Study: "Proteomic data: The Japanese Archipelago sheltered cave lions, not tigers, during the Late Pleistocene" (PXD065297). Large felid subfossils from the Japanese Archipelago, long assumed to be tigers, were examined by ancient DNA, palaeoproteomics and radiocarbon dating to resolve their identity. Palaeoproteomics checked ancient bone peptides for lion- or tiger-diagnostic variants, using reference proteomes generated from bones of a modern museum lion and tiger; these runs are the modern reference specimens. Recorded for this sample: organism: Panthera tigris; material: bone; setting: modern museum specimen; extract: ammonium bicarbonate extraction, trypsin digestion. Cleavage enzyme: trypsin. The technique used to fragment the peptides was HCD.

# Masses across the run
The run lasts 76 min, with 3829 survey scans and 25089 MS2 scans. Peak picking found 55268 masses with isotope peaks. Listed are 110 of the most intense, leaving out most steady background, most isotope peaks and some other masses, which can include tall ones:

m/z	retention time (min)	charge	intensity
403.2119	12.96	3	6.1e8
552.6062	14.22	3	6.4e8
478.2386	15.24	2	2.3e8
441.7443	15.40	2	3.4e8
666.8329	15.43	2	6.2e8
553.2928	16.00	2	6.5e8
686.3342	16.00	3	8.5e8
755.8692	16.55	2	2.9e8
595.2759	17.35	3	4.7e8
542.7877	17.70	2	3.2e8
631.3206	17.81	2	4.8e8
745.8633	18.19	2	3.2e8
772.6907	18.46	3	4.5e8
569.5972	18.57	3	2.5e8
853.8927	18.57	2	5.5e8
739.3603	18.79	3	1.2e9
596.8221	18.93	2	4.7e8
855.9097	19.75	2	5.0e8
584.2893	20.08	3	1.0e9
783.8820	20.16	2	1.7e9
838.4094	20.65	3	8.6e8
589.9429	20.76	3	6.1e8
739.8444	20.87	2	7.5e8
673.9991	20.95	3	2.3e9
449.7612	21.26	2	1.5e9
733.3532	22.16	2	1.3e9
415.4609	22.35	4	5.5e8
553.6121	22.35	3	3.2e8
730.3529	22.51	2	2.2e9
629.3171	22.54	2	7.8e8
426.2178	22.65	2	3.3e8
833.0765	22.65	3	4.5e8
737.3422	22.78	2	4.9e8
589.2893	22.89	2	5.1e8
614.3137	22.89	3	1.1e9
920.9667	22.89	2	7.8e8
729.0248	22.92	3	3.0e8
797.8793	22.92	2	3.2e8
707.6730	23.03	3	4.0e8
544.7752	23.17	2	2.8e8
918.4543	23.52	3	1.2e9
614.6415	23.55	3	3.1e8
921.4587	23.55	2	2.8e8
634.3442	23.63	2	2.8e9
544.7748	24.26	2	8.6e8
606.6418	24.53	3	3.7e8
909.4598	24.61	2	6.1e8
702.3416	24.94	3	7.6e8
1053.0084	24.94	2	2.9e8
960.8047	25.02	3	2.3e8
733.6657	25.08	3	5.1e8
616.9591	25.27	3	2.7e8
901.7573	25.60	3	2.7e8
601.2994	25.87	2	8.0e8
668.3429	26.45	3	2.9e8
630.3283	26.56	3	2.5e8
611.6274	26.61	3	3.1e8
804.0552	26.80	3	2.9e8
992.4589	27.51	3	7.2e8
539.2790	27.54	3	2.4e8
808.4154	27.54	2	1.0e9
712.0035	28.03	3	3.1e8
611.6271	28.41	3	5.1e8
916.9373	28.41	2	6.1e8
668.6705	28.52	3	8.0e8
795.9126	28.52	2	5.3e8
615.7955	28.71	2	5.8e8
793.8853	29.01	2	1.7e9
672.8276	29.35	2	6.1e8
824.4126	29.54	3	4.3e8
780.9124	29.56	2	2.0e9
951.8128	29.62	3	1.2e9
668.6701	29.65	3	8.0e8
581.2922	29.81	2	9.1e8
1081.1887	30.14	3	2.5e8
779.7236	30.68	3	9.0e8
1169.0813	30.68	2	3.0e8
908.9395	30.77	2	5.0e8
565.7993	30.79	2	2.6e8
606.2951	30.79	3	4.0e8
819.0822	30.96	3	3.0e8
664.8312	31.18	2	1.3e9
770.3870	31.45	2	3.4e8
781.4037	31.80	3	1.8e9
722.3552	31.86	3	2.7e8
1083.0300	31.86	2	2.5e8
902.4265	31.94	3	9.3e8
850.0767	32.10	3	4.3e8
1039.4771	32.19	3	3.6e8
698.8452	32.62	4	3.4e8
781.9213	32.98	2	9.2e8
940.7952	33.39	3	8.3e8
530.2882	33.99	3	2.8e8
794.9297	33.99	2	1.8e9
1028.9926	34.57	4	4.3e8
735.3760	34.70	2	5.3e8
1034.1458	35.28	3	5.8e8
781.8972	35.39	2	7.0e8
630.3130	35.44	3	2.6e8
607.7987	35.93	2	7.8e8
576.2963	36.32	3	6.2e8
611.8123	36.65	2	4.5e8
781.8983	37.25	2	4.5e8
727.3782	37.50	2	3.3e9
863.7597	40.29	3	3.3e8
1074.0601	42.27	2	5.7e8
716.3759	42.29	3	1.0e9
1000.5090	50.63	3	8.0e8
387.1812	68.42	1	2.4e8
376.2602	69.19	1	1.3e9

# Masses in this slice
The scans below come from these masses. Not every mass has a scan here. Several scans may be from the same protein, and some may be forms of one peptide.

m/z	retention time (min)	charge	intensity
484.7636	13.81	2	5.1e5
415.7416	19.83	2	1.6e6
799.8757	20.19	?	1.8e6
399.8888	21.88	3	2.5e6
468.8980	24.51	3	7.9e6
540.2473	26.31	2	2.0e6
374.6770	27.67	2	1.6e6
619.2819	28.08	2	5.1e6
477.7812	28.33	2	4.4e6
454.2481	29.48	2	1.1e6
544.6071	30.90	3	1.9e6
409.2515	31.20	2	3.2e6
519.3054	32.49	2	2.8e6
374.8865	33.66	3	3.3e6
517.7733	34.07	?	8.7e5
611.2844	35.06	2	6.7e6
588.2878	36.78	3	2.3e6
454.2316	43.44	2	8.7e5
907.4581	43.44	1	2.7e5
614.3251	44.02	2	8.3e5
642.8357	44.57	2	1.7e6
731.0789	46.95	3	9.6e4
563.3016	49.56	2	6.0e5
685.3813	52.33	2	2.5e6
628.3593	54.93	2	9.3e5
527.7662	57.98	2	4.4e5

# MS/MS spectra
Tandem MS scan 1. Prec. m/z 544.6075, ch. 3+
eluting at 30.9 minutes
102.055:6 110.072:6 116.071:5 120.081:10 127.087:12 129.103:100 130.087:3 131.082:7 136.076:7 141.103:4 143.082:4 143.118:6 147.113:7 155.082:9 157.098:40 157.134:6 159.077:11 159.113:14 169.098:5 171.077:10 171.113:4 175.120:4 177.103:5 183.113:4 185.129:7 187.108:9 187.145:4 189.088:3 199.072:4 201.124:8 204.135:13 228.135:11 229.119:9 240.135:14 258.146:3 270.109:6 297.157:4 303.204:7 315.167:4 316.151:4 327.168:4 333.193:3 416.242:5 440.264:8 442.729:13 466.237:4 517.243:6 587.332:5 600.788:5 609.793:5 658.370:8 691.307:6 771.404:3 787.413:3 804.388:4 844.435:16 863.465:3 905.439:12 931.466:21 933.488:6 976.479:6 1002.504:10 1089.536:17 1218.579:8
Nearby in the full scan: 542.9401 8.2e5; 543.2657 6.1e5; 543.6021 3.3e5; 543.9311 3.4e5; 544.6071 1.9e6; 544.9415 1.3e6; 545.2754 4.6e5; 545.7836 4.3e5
Identified fragments: {"y1": 147.11, "y2": 204.14, "y3": 303.20, "y4": 440.26, "y5": 587.33, "y6": 658.37, "y7": 787.41, "y8": 844.44, "y9": 931.47, "y9^2+": 466.24, "y10": 1002.50, "y11": 1089.54, "y12": 1218.58, "y12^2+": 609.79, "b2": 157.10, "b3": 228.14, "b4": 315.17, "y1-NH3": 130.09, "y2-NH3": 187.11, "y12-H2O^2+": 600.79, "b4-H2O": 297.16, "a2": 129.10, "AS-CO internal": 131.08, "VA-CO internal": 143.12, "AS internal": 159.08, "VA internal": 171.11, "VE-CO internal": 201.12, "VE internal": 229.12, "VAS-H2O internal": 240.14, "VAS internal": 258.15, "SVE internal": 316.15, "immonium E": 102.06, "immonium H": 110.07, "immonium F": 120.08}
Peptide: GVASVESASGEAFHVGK, probability 99%
Protein: Alpha-2-HS-glycoprotein (AHSG, A0A8C8WQ10, Panthera leo)

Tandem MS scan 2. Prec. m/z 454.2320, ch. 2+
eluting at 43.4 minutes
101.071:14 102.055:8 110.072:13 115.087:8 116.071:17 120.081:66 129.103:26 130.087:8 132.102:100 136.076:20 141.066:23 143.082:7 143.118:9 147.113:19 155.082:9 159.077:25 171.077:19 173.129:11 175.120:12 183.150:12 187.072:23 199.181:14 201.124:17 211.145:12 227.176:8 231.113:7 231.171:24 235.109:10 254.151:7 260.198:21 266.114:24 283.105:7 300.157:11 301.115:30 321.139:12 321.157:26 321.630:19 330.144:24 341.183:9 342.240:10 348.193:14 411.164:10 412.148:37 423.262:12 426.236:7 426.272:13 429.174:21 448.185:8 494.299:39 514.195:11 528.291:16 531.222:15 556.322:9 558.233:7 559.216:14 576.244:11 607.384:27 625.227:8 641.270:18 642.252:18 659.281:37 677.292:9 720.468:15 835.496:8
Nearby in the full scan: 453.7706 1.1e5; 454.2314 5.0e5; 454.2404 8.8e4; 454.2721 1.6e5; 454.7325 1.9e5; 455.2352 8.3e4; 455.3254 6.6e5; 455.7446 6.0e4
Identified fragments: {"y1": 132.10, "y2": 231.17, "b3": 301.12, "b4": 429.17, "b5": 576.24, "b6": 677.29, "b3-H2O": 283.11, "b4-H2O": 411.16, "b4-NH3": 412.15, "b5-H2O": 558.23, "b5-NH3": 559.22, "b6-H2O": 659.28, "a1": 101.07, "FTV internal": 348.19, "DGQF internal": 448.19, "immonium F": 120.08}
Peptide: QDGQFTVL, probability 99%
Protein: Alpha-2-HS-glycoprotein (AHSG, A0A8C8WQ10, Panthera leo)

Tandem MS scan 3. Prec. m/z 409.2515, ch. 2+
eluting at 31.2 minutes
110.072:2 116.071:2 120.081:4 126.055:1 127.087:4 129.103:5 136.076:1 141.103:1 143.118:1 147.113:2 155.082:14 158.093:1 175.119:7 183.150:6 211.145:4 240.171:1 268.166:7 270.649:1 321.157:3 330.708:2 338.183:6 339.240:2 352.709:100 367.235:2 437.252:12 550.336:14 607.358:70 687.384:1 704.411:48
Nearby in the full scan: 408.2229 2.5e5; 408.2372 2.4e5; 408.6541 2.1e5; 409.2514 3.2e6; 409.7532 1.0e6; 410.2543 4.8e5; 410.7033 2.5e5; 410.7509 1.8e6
Identified fragments: {"y1": 175.12, "y2": 338.18, "y3": 437.25, "y4": 550.34, "y5": 607.36, "y6": 704.41, "y6^2+": 352.71, "b2": 211.15, "b3": 268.17, "y1-NH3": 158.09, "y2-NH3": 321.16, "y6-NH3": 687.38, "a2": 183.15, "a3": 240.17, "PG-CO internal": 127.09, "PG internal": 155.08, "PGLV internal": 367.24, "immonium Y": 136.08}
Peptide: IPGLVYR, probability 99%
Protein: Alpha-2-HS-glycoprotein (AHSG, A0A8C8WQ10, Panthera leo)

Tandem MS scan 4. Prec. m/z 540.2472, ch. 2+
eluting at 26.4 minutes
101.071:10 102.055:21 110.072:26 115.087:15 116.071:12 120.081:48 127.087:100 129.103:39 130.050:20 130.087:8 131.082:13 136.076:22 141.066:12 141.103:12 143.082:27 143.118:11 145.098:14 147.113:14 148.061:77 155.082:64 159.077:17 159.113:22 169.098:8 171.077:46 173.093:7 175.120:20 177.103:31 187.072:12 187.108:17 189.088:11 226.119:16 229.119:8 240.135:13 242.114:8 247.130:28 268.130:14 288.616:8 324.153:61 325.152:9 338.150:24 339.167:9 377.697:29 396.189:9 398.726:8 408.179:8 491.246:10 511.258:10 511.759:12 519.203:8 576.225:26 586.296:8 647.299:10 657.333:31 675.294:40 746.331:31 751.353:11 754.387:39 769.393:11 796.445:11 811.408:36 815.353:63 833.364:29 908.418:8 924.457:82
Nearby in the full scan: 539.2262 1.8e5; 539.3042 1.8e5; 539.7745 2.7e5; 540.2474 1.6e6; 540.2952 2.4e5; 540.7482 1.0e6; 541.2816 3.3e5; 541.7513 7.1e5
Identified fragments: {"y1": 148.06, "y2": 247.13, "b4": 519.20, "b5": 576.23, "b5^2+": 288.62, "b6": 675.29, "b6^2+": 338.15, "b7": 746.33, "b8": 833.36, "y1-H2O": 130.05, "y2-H2O": 229.12, "b8-H2O": 815.35, "b8-H2O^2+": 408.18, "a6": 647.30, "immonium E": 102.06, "immonium H": 110.07, "immonium F": 120.08}
Peptide: HSFM[Oxidation]GVASVE, probability 90% / H[Oxidation]SFMGVASVE, probability 10%
The site of the modification is ambiguous.
Protein: Alpha-2-HS-glycoprotein (AHSG, A0A8C8WQ10, Panthera leo)

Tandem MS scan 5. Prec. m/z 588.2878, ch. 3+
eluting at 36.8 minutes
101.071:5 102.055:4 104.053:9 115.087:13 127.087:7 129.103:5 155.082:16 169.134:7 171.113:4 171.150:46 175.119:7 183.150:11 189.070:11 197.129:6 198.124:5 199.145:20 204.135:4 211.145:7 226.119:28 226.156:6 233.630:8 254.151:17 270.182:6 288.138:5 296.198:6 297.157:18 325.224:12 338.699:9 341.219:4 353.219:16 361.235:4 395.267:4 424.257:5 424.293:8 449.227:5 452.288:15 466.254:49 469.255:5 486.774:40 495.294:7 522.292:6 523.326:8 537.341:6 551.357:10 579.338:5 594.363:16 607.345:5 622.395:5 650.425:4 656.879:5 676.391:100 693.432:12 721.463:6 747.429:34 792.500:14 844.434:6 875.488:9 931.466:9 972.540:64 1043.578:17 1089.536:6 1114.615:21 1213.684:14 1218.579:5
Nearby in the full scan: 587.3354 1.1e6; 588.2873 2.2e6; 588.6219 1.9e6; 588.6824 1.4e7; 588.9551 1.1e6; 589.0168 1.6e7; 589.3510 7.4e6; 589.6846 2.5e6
Compared with scan 1, this peptide measures about 131.04 Da heavier. Recurring here: scan 1's y2, y8, y9, y11 and y12. Moved by the same mass: scan 1's b2 to 288.14 (b3 here).
Identified fragments: {"y2": 204.14, "y8": 844.43, "y9": 931.47, "y11": 1089.54, "y12": 1218.58, "b2": 189.07, "b3": 288.14, "y1-H2O": 129.10, "immonium E": 102.06, "immonium M": 104.05}
Peptide: MGVASVESASGEAFHVGK, probability 85%
Protein: Alpha-2-HS-glycoprotein (AHSG, A0A8C8WQ10, Panthera leo)

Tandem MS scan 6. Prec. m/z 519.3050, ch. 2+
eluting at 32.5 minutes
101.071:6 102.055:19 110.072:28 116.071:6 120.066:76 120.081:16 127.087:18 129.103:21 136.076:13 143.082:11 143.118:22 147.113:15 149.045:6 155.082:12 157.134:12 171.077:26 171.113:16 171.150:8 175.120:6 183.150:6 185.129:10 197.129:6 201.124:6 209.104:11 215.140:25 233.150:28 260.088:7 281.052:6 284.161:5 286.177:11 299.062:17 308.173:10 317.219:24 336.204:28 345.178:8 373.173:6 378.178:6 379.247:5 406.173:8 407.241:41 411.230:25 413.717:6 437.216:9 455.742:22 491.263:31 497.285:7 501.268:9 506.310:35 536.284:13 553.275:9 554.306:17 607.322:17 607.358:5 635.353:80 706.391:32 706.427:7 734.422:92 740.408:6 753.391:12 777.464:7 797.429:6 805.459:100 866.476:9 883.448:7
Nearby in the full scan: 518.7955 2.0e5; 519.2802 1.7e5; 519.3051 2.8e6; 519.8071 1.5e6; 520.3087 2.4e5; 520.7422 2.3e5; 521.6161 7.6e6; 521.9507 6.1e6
Identified fragments: {"y1": 120.07, "y2": 233.15, "b3": 336.20, "b4": 407.24, "b5": 506.31, "b6": 635.35, "b7": 734.42, "b8": 805.46, "y1-H2O": 102.06, "y2-H2O": 215.14, "y3-H2O": 286.18, "y8-H2O^2+": 411.23, "a2": 171.15, "a4": 379.25, "a6": 607.36, "a7": 706.43, "a8": 777.46, "AV-CO internal": 143.12, "AL-CO internal": 157.13, "AV internal": 171.11, "AL internal": 185.13, "HA internal": 209.10, "VHA internal": 308.17, "HAVE internal": 437.22, "immonium H": 110.07}
Peptide: VVHAVEVALT, probability 99%
Protein: Alpha-2-HS-glycoprotein (AHSG, A0A8C8WQ10, Panthera leo)

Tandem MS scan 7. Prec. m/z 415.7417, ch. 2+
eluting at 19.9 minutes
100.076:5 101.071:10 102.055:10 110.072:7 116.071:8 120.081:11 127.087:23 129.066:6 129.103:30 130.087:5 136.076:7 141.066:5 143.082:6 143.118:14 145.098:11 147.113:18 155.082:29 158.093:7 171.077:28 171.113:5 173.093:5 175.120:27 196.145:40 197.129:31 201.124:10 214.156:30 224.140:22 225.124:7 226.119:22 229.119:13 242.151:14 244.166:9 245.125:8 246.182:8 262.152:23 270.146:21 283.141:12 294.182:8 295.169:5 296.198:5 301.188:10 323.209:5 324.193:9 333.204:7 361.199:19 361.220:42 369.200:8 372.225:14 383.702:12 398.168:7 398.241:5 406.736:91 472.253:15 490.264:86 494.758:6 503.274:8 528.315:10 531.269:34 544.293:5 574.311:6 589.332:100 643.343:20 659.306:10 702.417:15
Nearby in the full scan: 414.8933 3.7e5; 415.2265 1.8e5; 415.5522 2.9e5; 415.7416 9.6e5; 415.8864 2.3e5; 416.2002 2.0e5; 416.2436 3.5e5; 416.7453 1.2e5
Identified fragments: {"y1": 175.12, "y2": 262.15, "y3": 361.22, "y4": 490.26, "y5": 589.33, "y5^2+": 295.17, "y6": 702.42, "b2": 242.15, "y1-NH3": 158.09, "y2-NH3": 245.13, "y4-H2O": 472.25, "b2-H2O": 224.14, "b2-NH3": 225.12, "b3-H2O": 323.21, "b3-NH3": 324.19, "a1": 101.07, "a2": 214.16, "prec-H2O^2+": 406.74, "VE-CO internal": 201.12, "VE internal": 229.12, "immonium E": 102.06}
Peptide: QLVEVSR, probability 99%
Protein: Alpha-2-HS-glycoprotein (AHSG, A0A8C8WQ10, Panthera leo)

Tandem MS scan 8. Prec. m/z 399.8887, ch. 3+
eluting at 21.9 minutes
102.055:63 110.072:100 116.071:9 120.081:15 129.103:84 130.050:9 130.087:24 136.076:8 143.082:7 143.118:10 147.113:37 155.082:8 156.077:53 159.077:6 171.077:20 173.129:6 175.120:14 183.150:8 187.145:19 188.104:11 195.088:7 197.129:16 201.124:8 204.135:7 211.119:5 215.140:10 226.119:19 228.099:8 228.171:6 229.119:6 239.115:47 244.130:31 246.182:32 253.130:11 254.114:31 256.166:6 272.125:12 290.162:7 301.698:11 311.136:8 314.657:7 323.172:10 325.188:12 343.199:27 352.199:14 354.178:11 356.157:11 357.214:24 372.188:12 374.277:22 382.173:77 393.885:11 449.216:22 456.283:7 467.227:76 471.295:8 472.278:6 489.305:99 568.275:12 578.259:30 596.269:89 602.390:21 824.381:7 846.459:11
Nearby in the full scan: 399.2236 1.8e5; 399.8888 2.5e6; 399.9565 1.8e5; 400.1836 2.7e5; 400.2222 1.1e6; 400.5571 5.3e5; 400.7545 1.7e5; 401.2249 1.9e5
Identified fragments: {"y1": 147.11, "y2": 246.18, "y3": 374.28, "y4": 489.31, "y5": 602.39, "y5^2+": 301.70, "y7": 846.46, "b2": 239.12, "b3": 352.20, "b4": 467.23, "b5": 596.27, "b7": 824.38, "y1-H2O": 129.10, "y1-NH3": 130.09, "y2-H2O": 228.17, "y4-H2O": 471.30, "y4-NH3": 472.28, "y6-H2O^2+": 357.21, "b4-H2O": 449.22, "b5-H2O": 578.26, "a2": 211.12, "a5": 568.28, "prec-H2O^3+": 393.89, "TL-CO internal": 187.15, "TL-H2O internal": 197.13, "LN[Deamidated]-CO internal": 201.12, "TL internal": 215.14, "LN[Deamidated] internal": 229.12, "DK internal": 244.13, "DKV internal": 343.20, "IDKV internal": 456.28, "immonium H": 110.07}
Peptide: HTLN[Deamidated]Q[Deamidated]IDKVK, probability 99%
Protein: Alpha-2-HS-glycoprotein (AHSG, A0A8C8WQ10, Panthera leo)

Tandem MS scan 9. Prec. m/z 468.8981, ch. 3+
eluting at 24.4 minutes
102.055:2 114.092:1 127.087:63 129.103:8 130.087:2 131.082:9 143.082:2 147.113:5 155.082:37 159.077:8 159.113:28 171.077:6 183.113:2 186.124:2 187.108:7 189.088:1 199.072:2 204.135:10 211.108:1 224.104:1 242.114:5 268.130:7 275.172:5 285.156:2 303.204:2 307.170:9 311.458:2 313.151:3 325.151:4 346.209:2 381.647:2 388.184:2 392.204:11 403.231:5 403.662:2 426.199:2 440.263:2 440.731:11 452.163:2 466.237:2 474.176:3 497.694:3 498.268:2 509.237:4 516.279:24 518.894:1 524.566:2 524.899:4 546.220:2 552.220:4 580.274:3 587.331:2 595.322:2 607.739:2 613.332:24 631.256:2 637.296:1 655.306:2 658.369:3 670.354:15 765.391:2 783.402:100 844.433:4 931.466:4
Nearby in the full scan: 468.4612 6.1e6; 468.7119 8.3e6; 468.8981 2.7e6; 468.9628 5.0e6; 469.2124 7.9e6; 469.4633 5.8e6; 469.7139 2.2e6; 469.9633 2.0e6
Relative to scan 1, this peptide measures about 227.13 Da lighter. Shared peaks include that scan's y2, y3, y4, y5, y6, y8, y9 and y9^2+.
Identified fragments: {"y1": 147.11, "y2": 204.14, "y3": 303.20, "y4": 440.26, "y5": 587.33, "y6": 658.37, "y8": 844.43, "y9": 931.47, "y9^2+": 466.24, "b2": 187.11, "y1-H2O": 129.10, "y1-NH3": 130.09, "y2-H2O": 186.12, "a2": 159.11, "immonium E": 102.06}
Peptide: SVESASGEAFHVGK, probability 90%
Protein: Alpha-2-HS-glycoprotein (AHSG, A0A8C8WQ10, Panthera leo)

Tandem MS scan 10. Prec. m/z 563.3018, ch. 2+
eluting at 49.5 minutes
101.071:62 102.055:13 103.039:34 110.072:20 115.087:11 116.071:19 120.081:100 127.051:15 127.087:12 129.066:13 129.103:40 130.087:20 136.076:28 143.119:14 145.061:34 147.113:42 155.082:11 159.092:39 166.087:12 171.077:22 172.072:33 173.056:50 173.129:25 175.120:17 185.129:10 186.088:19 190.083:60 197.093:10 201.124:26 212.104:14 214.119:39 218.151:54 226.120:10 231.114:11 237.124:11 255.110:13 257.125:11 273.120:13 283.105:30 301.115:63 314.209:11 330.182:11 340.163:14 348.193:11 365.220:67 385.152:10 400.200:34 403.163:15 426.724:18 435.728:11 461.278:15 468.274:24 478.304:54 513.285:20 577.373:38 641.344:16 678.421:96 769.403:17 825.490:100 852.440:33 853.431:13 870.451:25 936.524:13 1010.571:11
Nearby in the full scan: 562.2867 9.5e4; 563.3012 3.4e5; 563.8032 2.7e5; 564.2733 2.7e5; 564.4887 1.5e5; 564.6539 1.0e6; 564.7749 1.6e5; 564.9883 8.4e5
Identified fragments: {"y1": 147.11, "y2": 218.15, "y3": 365.22, "y4": 478.30, "y5": 577.37, "y6": 678.42, "y7": 825.49, "y9": 1010.57, "b2": 173.06, "b3": 301.12, "y1-H2O": 129.10, "y1-NH3": 130.09, "y2-NH3": 201.12, "y3-NH3": 348.19, "y4-NH3": 461.28, "y8-NH3": 936.52, "y8-H2O^2+": 468.27, "b3-H2O": 283.11, "a2": 145.06, "a3": 273.12, "GQ internal": 186.09, "TVL internal": 314.21, "immonium Q": 101.07, "immonium F": 120.08}
Peptide: DGQFTVLFAK, probability 99%
Protein: Alpha-2-HS-glycoprotein (AHSG, A0A8C8WQ10, Panthera leo)

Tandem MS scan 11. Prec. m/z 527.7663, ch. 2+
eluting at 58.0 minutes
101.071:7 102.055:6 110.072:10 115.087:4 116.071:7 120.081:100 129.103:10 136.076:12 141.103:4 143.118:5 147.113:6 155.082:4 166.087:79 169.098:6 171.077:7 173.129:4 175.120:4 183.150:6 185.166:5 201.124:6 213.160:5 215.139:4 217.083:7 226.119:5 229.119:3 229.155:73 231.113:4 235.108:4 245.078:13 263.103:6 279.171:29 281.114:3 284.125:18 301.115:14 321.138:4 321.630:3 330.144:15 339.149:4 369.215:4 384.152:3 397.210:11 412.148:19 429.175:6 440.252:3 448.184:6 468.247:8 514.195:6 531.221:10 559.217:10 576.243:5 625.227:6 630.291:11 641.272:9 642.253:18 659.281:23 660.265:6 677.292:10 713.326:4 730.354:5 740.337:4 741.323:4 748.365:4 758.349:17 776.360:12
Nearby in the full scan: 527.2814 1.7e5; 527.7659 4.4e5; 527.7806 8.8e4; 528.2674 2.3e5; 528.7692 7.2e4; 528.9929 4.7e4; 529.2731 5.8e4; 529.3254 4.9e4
Relative to scan 2, this peptide measures about 147.07 Da heavier. The peaks in common include scan 2's b3, b4, b5 and b6. Shifted by that mass: that scan's y1 to 279.17 (y2 here).
Identified fragments: {"y1": 166.09, "y2": 279.17, "b3": 301.12, "b4": 429.18, "b5": 576.24, "b6": 677.29, "b7": 776.36, "b4-NH3": 412.15, "b5-NH3": 559.22, "b6-H2O": 659.28, "b6-NH3": 660.27, "b7-H2O": 758.35, "a1": 101.07, "a7": 748.37, "TV-CO internal": 173.13, "VL-CO internal": 185.17, "TV internal": 201.12, "VL internal": 213.16, "DGQF internal": 448.18, "immonium F": 120.08}
Peptide: QDGQFTVLF, probability 99%
Protein: Alpha-2-HS-glycoprotein (AHSG, A0A8C8WQ10, Panthera leo)

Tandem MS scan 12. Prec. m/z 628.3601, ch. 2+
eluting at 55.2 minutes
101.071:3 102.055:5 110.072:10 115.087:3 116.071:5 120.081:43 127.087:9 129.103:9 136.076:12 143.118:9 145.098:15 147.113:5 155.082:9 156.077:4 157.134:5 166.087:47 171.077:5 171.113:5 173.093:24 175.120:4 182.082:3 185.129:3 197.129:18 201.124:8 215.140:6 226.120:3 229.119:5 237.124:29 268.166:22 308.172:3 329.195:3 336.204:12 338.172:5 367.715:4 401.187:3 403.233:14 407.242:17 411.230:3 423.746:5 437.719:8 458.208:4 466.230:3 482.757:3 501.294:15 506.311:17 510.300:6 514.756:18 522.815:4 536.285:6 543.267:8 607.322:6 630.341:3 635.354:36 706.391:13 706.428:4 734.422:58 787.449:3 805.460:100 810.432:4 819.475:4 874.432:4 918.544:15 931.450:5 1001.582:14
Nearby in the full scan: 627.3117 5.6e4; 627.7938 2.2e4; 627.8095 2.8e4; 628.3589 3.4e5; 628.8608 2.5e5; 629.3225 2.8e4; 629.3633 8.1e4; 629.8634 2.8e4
Relative to scan 6, this peptide measures about 218.11 Da heavier. Shared peaks include scan 6's b3, b4, b5, b6, b7 and b8. Moved by the same mass: that scan's y1 to 338.17 (y3 here).
Identified fragments: {"y1": 166.09, "y2": 237.12, "y3": 338.17, "b3": 336.20, "b4": 407.24, "b5": 506.31, "b6": 635.35, "b7": 734.42, "b7^2+": 367.72, "b8": 805.46, "b8^2+": 403.23, "b9": 918.54, "b10^2+": 510.30, "b8-H2O": 787.45, "b10-H2O": 1001.58, "b10-H2O^2+": 501.29, "a7": 706.43, "AV-CO internal": 143.12, "TA-CO internal": 145.10, "TA-H2O internal": 155.08, "AL-CO internal": 157.13, "AV internal": 171.11, "TA internal": 173.09, "AL internal": 185.13, "LT-H2O internal": 197.13, "VE-CO internal": 201.12, "LT internal": 215.14, "VE internal": 229.12, "VHA internal": 308.17, "immonium E": 102.06, "immonium H": 110.07, "immonium F": 120.08}
Peptide: VVHAVEVALTAF, probability 99%
Protein: Alpha-2-HS-glycoprotein (AHSG, A0A8C8WQ10, Panthera leo)

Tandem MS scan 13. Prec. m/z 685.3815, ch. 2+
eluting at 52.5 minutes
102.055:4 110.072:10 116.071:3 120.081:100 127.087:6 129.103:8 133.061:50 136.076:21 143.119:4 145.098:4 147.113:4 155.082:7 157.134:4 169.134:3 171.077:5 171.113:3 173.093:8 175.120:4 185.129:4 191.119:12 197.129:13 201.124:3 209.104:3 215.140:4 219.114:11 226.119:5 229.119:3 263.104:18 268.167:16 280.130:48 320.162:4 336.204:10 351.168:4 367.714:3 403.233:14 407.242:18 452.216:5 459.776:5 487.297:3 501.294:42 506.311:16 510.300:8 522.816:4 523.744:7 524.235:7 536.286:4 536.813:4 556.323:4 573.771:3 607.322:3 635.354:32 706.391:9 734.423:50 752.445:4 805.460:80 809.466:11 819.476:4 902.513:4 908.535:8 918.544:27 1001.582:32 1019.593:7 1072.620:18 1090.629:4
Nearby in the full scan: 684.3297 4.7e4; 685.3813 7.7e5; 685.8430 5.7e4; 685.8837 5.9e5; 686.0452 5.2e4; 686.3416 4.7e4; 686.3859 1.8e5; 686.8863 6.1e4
Against scan 12, this peptide measures about 114.04 Da heavier. The peaks in common include scan 12's b5, b6, b7, b7^2+, b8, b8^2+, b9 and b10^2+. Moved by the same mass: scan 12's y1 to 280.13 (y2 here), y2 to 351.17 (y3 here), y3 to 452.22 (y4 here).
Identified fragments: {"y1": 133.06, "y2": 280.13, "y3": 351.17, "y4": 452.22, "b3": 336.20, "b4": 407.24, "b5": 506.31, "b6": 635.35, "b7": 734.42, "b7^2+": 367.71, "b8": 805.46, "b8^2+": 403.23, "b9": 918.54, "b9^2+": 459.78, "b10": 1019.59, "b10^2+": 510.30, "b11": 1090.63, "y2-NH3": 263.10, "b10-H2O": 1001.58, "b10-H2O^2+": 501.29, "b11-H2O": 1072.62, "b11-H2O^2+": 536.81, "AV-CO internal": 143.12, "TA-CO internal": 145.10, "TA-H2O internal": 155.08, "AL-CO internal": 157.13, "AV internal": 171.11, "TA internal": 173.09, "AL internal": 185.13, "AF-CO internal": 191.12, "LT-H2O internal": 197.13, "VE-CO internal": 201.12, "HA internal": 209.10, "LT internal": 215.14, "AF internal": 219.11, "VE internal": 229.12, "TAF internal": 320.16, "immonium E": 102.06, "immonium H": 110.07, "immonium F": 120.08}
Peptide: VVHAVEVALTAFN, probability 99%
Protein: Alpha-2-HS-glycoprotein (AHSG, A0A8C8WQ10, Panthera leo)

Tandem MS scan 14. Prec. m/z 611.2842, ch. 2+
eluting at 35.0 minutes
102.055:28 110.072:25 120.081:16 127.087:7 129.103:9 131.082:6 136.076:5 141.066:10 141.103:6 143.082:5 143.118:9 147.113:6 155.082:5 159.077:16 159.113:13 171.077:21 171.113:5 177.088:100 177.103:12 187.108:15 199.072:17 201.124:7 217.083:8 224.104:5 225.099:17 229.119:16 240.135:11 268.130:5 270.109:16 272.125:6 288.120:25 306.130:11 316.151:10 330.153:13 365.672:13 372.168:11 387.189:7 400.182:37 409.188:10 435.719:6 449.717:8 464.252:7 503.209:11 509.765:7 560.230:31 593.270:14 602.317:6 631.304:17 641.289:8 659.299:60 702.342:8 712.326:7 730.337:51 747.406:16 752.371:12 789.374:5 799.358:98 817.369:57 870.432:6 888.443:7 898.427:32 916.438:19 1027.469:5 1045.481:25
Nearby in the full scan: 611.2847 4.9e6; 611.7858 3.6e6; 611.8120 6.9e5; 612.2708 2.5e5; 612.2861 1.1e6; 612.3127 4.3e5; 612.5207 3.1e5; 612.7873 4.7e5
Identified fragments: {"y2": 177.09, "y3": 306.13, "b2": 225.10, "b3": 372.17, "b4": 503.21, "b5": 560.23, "b6": 659.30, "b6^2+": 330.15, "b7": 730.34, "b7^2+": 365.67, "b8": 817.37, "b8^2+": 409.19, "b9": 916.44, "b10": 1045.48, "y2-H2O": 159.08, "y3-H2O": 288.12, "y4-H2O": 387.19, "b6-H2O": 641.29, "b7-H2O": 712.33, "b8-H2O": 799.36, "b8-H2O^2+": 400.18, "b9-H2O": 898.43, "b9-H2O^2+": 449.72, "b10-H2O": 1027.47, "a6": 631.30, "a7": 702.34, "a8": 789.37, "a9": 888.44, "VA-CO internal": 143.12, "SV-CO internal": 159.11, "VA internal": 171.11, "SV internal": 187.11, "ES-H2O internal": 199.07, "VE-CO internal": 201.12, "ES internal": 217.08, "VE internal": 229.12, "SVE internal": 316.15, "immonium E": 102.06, "immonium H": 110.07, "immonium F": 120.08}
Peptide: HSFMGVASVESA, probability 99%
Protein: Alpha-2-HS-glycoprotein (AHSG, A0A8C8WQ10, Panthera leo)

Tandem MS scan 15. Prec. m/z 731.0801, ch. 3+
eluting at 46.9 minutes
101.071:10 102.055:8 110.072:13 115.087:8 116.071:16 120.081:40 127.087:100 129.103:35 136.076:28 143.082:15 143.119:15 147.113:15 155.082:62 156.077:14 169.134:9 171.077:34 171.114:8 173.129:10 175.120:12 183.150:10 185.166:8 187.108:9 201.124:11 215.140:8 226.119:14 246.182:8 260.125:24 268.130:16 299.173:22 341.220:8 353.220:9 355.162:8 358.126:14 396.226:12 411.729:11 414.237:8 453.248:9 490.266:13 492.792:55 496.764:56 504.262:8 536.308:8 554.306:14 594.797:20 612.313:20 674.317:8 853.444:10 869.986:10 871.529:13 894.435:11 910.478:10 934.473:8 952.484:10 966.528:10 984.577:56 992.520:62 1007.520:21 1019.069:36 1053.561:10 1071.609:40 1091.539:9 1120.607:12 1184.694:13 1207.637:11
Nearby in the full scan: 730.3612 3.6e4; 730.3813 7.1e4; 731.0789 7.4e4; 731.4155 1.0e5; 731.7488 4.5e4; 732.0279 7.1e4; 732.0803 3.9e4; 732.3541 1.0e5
Identified fragments: {"y1": 147.11, "y2": 246.18, "y8": 871.53, "y9": 984.58, "y9^2+": 492.79, "y10": 1071.61, "y10^2+": 536.31, "y11": 1184.69, "y17^2+": 869.99, "y20^2+": 1019.07, "b2": 155.08, "b3": 268.13, "b5": 453.25, "b10": 894.44, "b11": 1007.52, "b11^2+": 504.26, "b12": 1120.61, "b13": 1207.64, "y1-H2O": 129.10, "a2": 127.09, "P[Oxidation]G-CO internal": 143.08, "P[Oxidation]G internal": 171.08, "SL-CO internal": 173.13, "SL internal": 201.12, "P[Oxidation]GK internal": 299.17, "INL internal": 341.22, "P[Oxidation]GPS internal": 355.16, "PP[Oxidation]GK internal": 396.23}
Peptide: GPP[Oxidation]GKP[Oxidation]GPSSLLSP[Oxidation]GDINLLVK, probability 35%
Protein: VWFA domain-containing protein (A0A8C8WEE7, Panthera leo), if the peptide is right

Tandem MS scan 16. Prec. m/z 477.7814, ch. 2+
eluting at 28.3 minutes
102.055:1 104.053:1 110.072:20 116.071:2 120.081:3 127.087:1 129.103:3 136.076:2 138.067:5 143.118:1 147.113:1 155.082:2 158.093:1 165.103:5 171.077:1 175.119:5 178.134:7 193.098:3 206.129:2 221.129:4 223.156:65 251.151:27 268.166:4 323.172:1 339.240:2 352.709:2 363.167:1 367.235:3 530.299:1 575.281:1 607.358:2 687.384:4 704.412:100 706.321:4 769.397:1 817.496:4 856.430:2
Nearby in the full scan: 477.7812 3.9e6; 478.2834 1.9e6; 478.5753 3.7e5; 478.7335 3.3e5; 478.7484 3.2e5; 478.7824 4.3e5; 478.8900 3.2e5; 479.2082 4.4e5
Compared with scan 3, the neutral mass is about 137.06 Da heavier. Recurring here: that scan's y1, y5, y6 and y6^2+.
Identified fragments: {"y1": 175.12, "y5": 607.36, "y6": 704.41, "y6^2+": 352.71, "y7": 817.50, "b2": 251.15, "y1-NH3": 158.09, "y6-NH3": 687.38, "a2": 223.16, "PG-CO internal": 127.09, "PG internal": 155.08, "IPG internal": 268.17, "PGLV internal": 367.24, "PGLVY internal": 530.30, "immonium H": 110.07, "immonium Y": 136.08}
Peptide: HIPGLVYR, probability 95%
Protein: Alpha-2-HS-glycoprotein (AHSG, A0A8C8WQ10, Panthera leo)

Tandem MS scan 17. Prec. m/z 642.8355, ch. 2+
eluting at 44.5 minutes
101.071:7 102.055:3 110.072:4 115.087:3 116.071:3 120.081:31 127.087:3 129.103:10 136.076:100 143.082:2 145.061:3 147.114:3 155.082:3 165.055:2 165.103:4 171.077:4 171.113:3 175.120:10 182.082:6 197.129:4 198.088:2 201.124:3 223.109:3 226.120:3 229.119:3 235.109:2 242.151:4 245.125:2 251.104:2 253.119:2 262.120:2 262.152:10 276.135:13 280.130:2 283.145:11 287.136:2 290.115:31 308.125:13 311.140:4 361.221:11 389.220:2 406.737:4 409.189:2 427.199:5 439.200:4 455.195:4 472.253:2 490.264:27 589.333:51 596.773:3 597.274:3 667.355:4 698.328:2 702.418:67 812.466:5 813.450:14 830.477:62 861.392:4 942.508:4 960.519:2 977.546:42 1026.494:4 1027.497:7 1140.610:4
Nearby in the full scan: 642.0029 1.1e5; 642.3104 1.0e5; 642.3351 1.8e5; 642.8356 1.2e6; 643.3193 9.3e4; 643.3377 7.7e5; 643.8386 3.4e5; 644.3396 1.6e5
Compared with scan 7, this peptide measures about 454.19 Da heavier. Shared peaks include scan 7's y1, y2, y3, y4, y5 and y6.
Identified fragments: {"y1": 175.12, "y2": 262.15, "y3": 361.22, "y4": 490.26, "y5": 589.33, "y6": 702.42, "y7": 830.48, "y8": 977.55, "y9": 1140.61, "b2": 145.06, "b3": 308.13, "b4": 455.20, "y2-NH3": 245.13, "y4-H2O": 472.25, "y7-H2O": 812.47, "y7-NH3": 813.45, "y7-H2O^2+": 406.74, "y8-NH3": 960.52, "b3-H2O": 290.12, "a3": 280.13, "a4": 427.20, "VE-CO internal": 201.12, "SY-CO internal": 223.11, "VE internal": 229.12, "QL internal": 242.15, "SY internal": 251.10, "FQ internal": 276.14, "YF-CO internal": 283.15, "YF internal": 311.14, "FQL internal": 389.22, "YFQ internal": 439.20, "immonium Q": 101.07, "immonium E": 102.06, "immonium F": 120.08, "immonium Y": 136.08}
Peptide: GSYFQLVEVSR, probability 99%
Protein: Alpha-2-HS-glycoprotein (AHSG, A0A8C8WQ10, Panthera leo)

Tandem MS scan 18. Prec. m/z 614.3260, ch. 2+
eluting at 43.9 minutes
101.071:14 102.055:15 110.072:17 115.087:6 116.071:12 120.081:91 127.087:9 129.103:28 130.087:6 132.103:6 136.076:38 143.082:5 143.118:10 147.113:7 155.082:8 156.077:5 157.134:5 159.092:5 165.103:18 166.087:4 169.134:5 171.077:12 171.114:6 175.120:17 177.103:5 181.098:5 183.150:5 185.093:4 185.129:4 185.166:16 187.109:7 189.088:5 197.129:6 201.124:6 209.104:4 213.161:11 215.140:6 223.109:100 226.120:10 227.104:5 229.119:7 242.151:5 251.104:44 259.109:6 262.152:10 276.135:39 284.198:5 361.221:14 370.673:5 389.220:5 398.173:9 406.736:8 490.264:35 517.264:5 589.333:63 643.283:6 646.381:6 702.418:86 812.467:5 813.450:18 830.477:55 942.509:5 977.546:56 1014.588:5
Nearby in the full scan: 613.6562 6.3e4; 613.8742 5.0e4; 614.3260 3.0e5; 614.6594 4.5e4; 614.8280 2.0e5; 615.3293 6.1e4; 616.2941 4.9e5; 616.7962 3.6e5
Relative to scan 17, this peptide measures about 57.02 Da lighter. The peaks in common include scan 17's y1, y2, y3, y4, y5, y6, y7 and y8. Moved by the same mass: scan 17's b3 to 251.10 (b2 here), b4 to 398.17 (b3 here).
Identified fragments: {"y1": 175.12, "y2": 262.15, "y3": 361.22, "y4": 490.26, "y5": 589.33, "y6": 702.42, "y7": 830.48, "y8": 977.55, "b2": 251.10, "b3": 398.17, "y7-H2O": 812.47, "y7-NH3": 813.45, "y7-H2O^2+": 406.74, "a2": 223.11, "LV-CO internal": 185.17, "VS internal": 187.11, "VE-CO internal": 201.12, "LV internal": 213.16, "VE internal": 229.12, "QL internal": 242.15, "FQ internal": 276.14, "FQL internal": 389.22, "immonium Q": 101.07, "immonium E": 102.06, "immonium F": 120.08, "immonium Y": 136.08}
Peptide: SYFQLVEVSR, probability 99%
Protein: Alpha-2-HS-glycoprotein (AHSG, A0A8C8WQ10, Panthera leo)

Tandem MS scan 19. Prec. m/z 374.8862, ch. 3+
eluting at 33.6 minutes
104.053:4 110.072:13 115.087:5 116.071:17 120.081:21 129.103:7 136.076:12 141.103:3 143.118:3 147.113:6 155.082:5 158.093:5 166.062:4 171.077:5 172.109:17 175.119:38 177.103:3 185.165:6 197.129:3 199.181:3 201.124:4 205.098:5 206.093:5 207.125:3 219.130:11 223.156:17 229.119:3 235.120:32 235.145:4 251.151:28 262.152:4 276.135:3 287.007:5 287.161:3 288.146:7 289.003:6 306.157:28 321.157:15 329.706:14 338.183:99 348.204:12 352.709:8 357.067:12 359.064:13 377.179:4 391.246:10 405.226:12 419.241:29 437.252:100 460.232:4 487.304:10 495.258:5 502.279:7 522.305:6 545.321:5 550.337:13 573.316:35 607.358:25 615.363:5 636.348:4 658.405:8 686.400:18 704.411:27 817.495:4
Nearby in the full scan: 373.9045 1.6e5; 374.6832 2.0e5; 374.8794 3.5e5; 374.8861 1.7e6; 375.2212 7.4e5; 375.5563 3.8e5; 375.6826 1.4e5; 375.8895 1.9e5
Relative to scan 16, this peptide measures about 168.09 Da heavier. The peaks in common include scan 16's y1, y5, y6, y6^2+ and y7. Moved by the same mass: that scan's b2 to 419.24 (b4 here).
Identified fragments: {"y1": 175.12, "y2": 338.18, "y3": 437.25, "y3^2+": 219.13, "y4": 550.34, "y5": 607.36, "y6": 704.41, "y6^2+": 352.71, "y7": 817.50, "b3": 306.16, "b4": 419.24, "b6": 573.32, "b6^2+": 287.16, "b7": 686.40, "y1-NH3": 158.09, "y2-NH3": 321.16, "b3-H2O": 288.15, "a2": 141.10, "a4": 391.25, "a6": 545.32, "a7": 658.41, "PG internal": 155.08, "PH-CO internal": 207.13, "HI-CO internal": 223.16, "PH internal": 235.12, "HI internal": 251.15, "PHI internal": 348.20, "HIPG internal": 405.23, "PHIPG internal": 502.28, "PHIPGL internal": 615.36, "immonium H": 110.07, "immonium Y": 136.08}
Peptide: APHIPGLVYR, probability 99%
Protein: Alpha-2-HS-glycoprotein (AHSG, A0A8C8WQ10, Panthera leo)

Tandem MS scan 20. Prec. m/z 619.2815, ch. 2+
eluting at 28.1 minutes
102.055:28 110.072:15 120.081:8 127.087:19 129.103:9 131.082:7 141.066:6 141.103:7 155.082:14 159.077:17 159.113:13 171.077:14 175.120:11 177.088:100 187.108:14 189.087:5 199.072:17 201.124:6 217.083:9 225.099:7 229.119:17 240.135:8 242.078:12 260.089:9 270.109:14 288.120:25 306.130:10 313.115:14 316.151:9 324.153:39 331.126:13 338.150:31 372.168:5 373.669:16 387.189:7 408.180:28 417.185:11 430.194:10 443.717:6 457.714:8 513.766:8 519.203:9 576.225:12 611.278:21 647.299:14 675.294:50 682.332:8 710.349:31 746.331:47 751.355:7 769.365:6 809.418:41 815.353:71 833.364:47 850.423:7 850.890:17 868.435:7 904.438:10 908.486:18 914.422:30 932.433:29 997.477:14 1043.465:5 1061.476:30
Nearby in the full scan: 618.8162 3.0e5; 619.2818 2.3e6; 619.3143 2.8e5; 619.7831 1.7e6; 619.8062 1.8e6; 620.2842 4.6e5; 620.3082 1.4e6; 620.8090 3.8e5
Compared with scan 14, the neutral mass is about 15.99 Da heavier. The peaks in common include scan 14's b2, b3, y2 and y3. Shifted by that mass, divided by the ion's charge: scan 14's b4 to 519.20, b5 to 576.23, b6 to 675.29, b6^2+ to 338.15, b7 to 746.33.
Identified fragments: {"y2": 177.09, "y3": 306.13, "b2": 225.10, "b3": 372.17, "b4": 519.20, "b5": 576.23, "b6": 675.29, "b6^2+": 338.15, "b7": 746.33, "b7^2+": 373.67, "b8": 833.36, "b8^2+": 417.19, "b9": 932.43, "b10": 1061.48, "y2-H2O": 159.08, "y3-H2O": 288.12, "y4-H2O": 387.19, "b7-CH4SO": 682.33, "b8-CH4SO": 769.37, "b8-H2O": 815.35, "b8-H2O^2+": 408.18, "b9-CH4SO": 868.44, "b9-H2O": 914.42, "b9-H2O^2+": 457.71, "b10-CH4SO": 997.48, "b10-H2O": 1043.47, "a6": 647.30, "a9": 904.44, "SV-CO internal": 159.11, "SV internal": 187.11, "ES-CO internal": 189.09, "ES-H2O internal": 199.07, "VE-CO internal": 201.12, "ES internal": 217.08, "VE internal": 229.12, "SVE internal": 316.15, "immonium E": 102.06, "immonium H": 110.07, "immonium F": 120.08}
Peptide: HSFM[Oxidation]GVASVESA, probability 99%
Protein: Alpha-2-HS-glycoprotein (AHSG, A0A8C8WQ10, Panthera leo)

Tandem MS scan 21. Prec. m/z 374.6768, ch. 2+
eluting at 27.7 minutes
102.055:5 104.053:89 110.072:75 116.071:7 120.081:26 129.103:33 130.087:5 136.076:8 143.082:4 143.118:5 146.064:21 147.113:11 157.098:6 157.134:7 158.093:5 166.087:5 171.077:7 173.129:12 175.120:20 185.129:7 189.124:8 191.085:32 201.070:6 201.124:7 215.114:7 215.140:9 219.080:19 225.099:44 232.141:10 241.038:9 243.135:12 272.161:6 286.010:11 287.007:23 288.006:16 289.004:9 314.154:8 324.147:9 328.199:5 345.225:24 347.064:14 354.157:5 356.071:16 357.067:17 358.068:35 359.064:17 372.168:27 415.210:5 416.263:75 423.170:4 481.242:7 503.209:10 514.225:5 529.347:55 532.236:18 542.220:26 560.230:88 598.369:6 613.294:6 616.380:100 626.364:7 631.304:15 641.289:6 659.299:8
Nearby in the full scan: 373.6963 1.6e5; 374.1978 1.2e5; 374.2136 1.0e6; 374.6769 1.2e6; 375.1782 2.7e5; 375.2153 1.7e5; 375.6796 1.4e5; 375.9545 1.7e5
Relative to scan 14, this peptide measures about 473.21 Da lighter. Shared peaks include that scan's b2, b3, b4, b5 and b6.
Identified fragments: {"y2": 189.12, "b2": 225.10, "b3": 372.17, "b4": 503.21, "b5": 560.23, "b6": 659.30, "b3-H2O": 354.16, "b5-H2O": 542.22, "b6-H2O": 641.29, "a5": 532.24, "a6": 631.30, "SFMG internal": 423.17, "immonium M": 104.05, "immonium H": 110.07, "immonium F": 120.08}
Peptide: HSFMGVA, probability 95%
Protein: Alpha-2-HS-glycoprotein (AHSG, A0A8C8WQ10, Panthera leo)

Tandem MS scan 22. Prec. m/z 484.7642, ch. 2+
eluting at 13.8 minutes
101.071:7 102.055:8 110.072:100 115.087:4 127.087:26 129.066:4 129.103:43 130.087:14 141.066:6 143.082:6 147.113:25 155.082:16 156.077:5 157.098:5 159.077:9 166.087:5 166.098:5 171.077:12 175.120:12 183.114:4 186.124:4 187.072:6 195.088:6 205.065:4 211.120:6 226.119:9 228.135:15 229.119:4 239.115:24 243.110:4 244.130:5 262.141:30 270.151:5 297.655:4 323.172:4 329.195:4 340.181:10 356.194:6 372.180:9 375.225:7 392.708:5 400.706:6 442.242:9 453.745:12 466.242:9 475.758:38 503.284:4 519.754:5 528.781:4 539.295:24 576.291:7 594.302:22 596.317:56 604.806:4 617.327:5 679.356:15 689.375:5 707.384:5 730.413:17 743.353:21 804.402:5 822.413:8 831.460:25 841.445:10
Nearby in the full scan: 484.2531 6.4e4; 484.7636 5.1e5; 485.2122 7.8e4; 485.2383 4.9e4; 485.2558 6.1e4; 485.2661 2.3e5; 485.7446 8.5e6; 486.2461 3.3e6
Against scan 8, this peptide measures about 229.13 Da lighter. The peaks in common include scan 8's b2 and y1. Shifted by that mass: that scan's y7 to 617.33 (y5 here).
Identified fragments: {"y1": 147.11, "y2": 262.14, "y3": 375.23, "y4": 503.28, "y5": 617.33, "y6": 730.41, "y7": 831.46, "b2": 239.12, "b4": 466.24, "b5": 594.30, "b5^2+": 297.66, "b6": 707.38, "b7": 822.41, "y1-H2O": 129.10, "y1-NH3": 130.09, "y2-H2O": 244.13, "b5-H2O": 576.29, "b6-H2O": 689.38, "b7-H2O": 804.40, "a2": 211.12, "prec-H2O^2+": 475.76, "LN internal": 228.14, "ID internal": 229.12, "NQ internal": 243.11, "LNQ internal": 356.19, "immonium Q": 101.07, "immonium H": 110.07}
Peptide: HTLNQIDK, probability 99%
Protein: Alpha-2-HS-glycoprotein (AHSG, A0A8C8WQ10, Panthera leo)

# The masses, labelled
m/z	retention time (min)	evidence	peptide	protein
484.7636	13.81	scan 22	HTLNQIDK	AHSG
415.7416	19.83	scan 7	QLVEVSR	AHSG
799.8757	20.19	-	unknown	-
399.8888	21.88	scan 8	HTLN[Deamidated]Q[Deamidated]IDKVK	AHSG
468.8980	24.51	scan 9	SVESASGEAFHVGK	AHSG
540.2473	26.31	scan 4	HSFM[Oxidation]GVASVE (site uncertain)	AHSG
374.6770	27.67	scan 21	HSFMGVA	AHSG
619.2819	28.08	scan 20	HSFM[Oxidation]GVASVESA	AHSG
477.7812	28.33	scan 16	HIPGLVYR	AHSG
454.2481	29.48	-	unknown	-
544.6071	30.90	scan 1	GVASVESASGEAFHVGK	AHSG
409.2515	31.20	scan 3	IPGLVYR	AHSG
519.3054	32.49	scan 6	VVHAVEVALT	AHSG
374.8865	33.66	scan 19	APHIPGLVYR	AHSG
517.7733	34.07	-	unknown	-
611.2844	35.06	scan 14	HSFMGVASVESA	AHSG
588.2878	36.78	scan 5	MGVASVESASGEAFHVGK	AHSG
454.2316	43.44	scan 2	QDGQFTVL	AHSG
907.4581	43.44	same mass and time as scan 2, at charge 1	QDGQFTVL	AHSG
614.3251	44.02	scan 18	SYFQLVEVSR	AHSG
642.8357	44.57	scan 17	GSYFQLVEVSR	AHSG
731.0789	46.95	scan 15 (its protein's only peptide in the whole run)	GPP[Oxidation]GKP[Oxidation]GPSSLLSP[Oxidation]GDINLLVK (only a guess)	VWFA domain-containing protein (A0A8C8WEE7), if the peptide is right (rests on one peptide)
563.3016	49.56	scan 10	DGQFTVLFAK	AHSG
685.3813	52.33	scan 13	VVHAVEVALTAFN	AHSG
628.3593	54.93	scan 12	VVHAVEVALTAF	AHSG
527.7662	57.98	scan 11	QDGQFTVLF	AHSG

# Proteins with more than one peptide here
- Scans 1, 2, 3, 4, 5, 6, 7, 8, 9, 10, 11, 12, 13, 14, 16, 17, 18, 19, 20, 21 and 22: 20 peptides of Alpha-2-HS-glycoprotein (AHSG, A0A8C8WQ10, Panthera leo). These scans cover residues 19-28, 58-67, 121-131, 160-172, 177-187 and 311-331 of its 360 residues.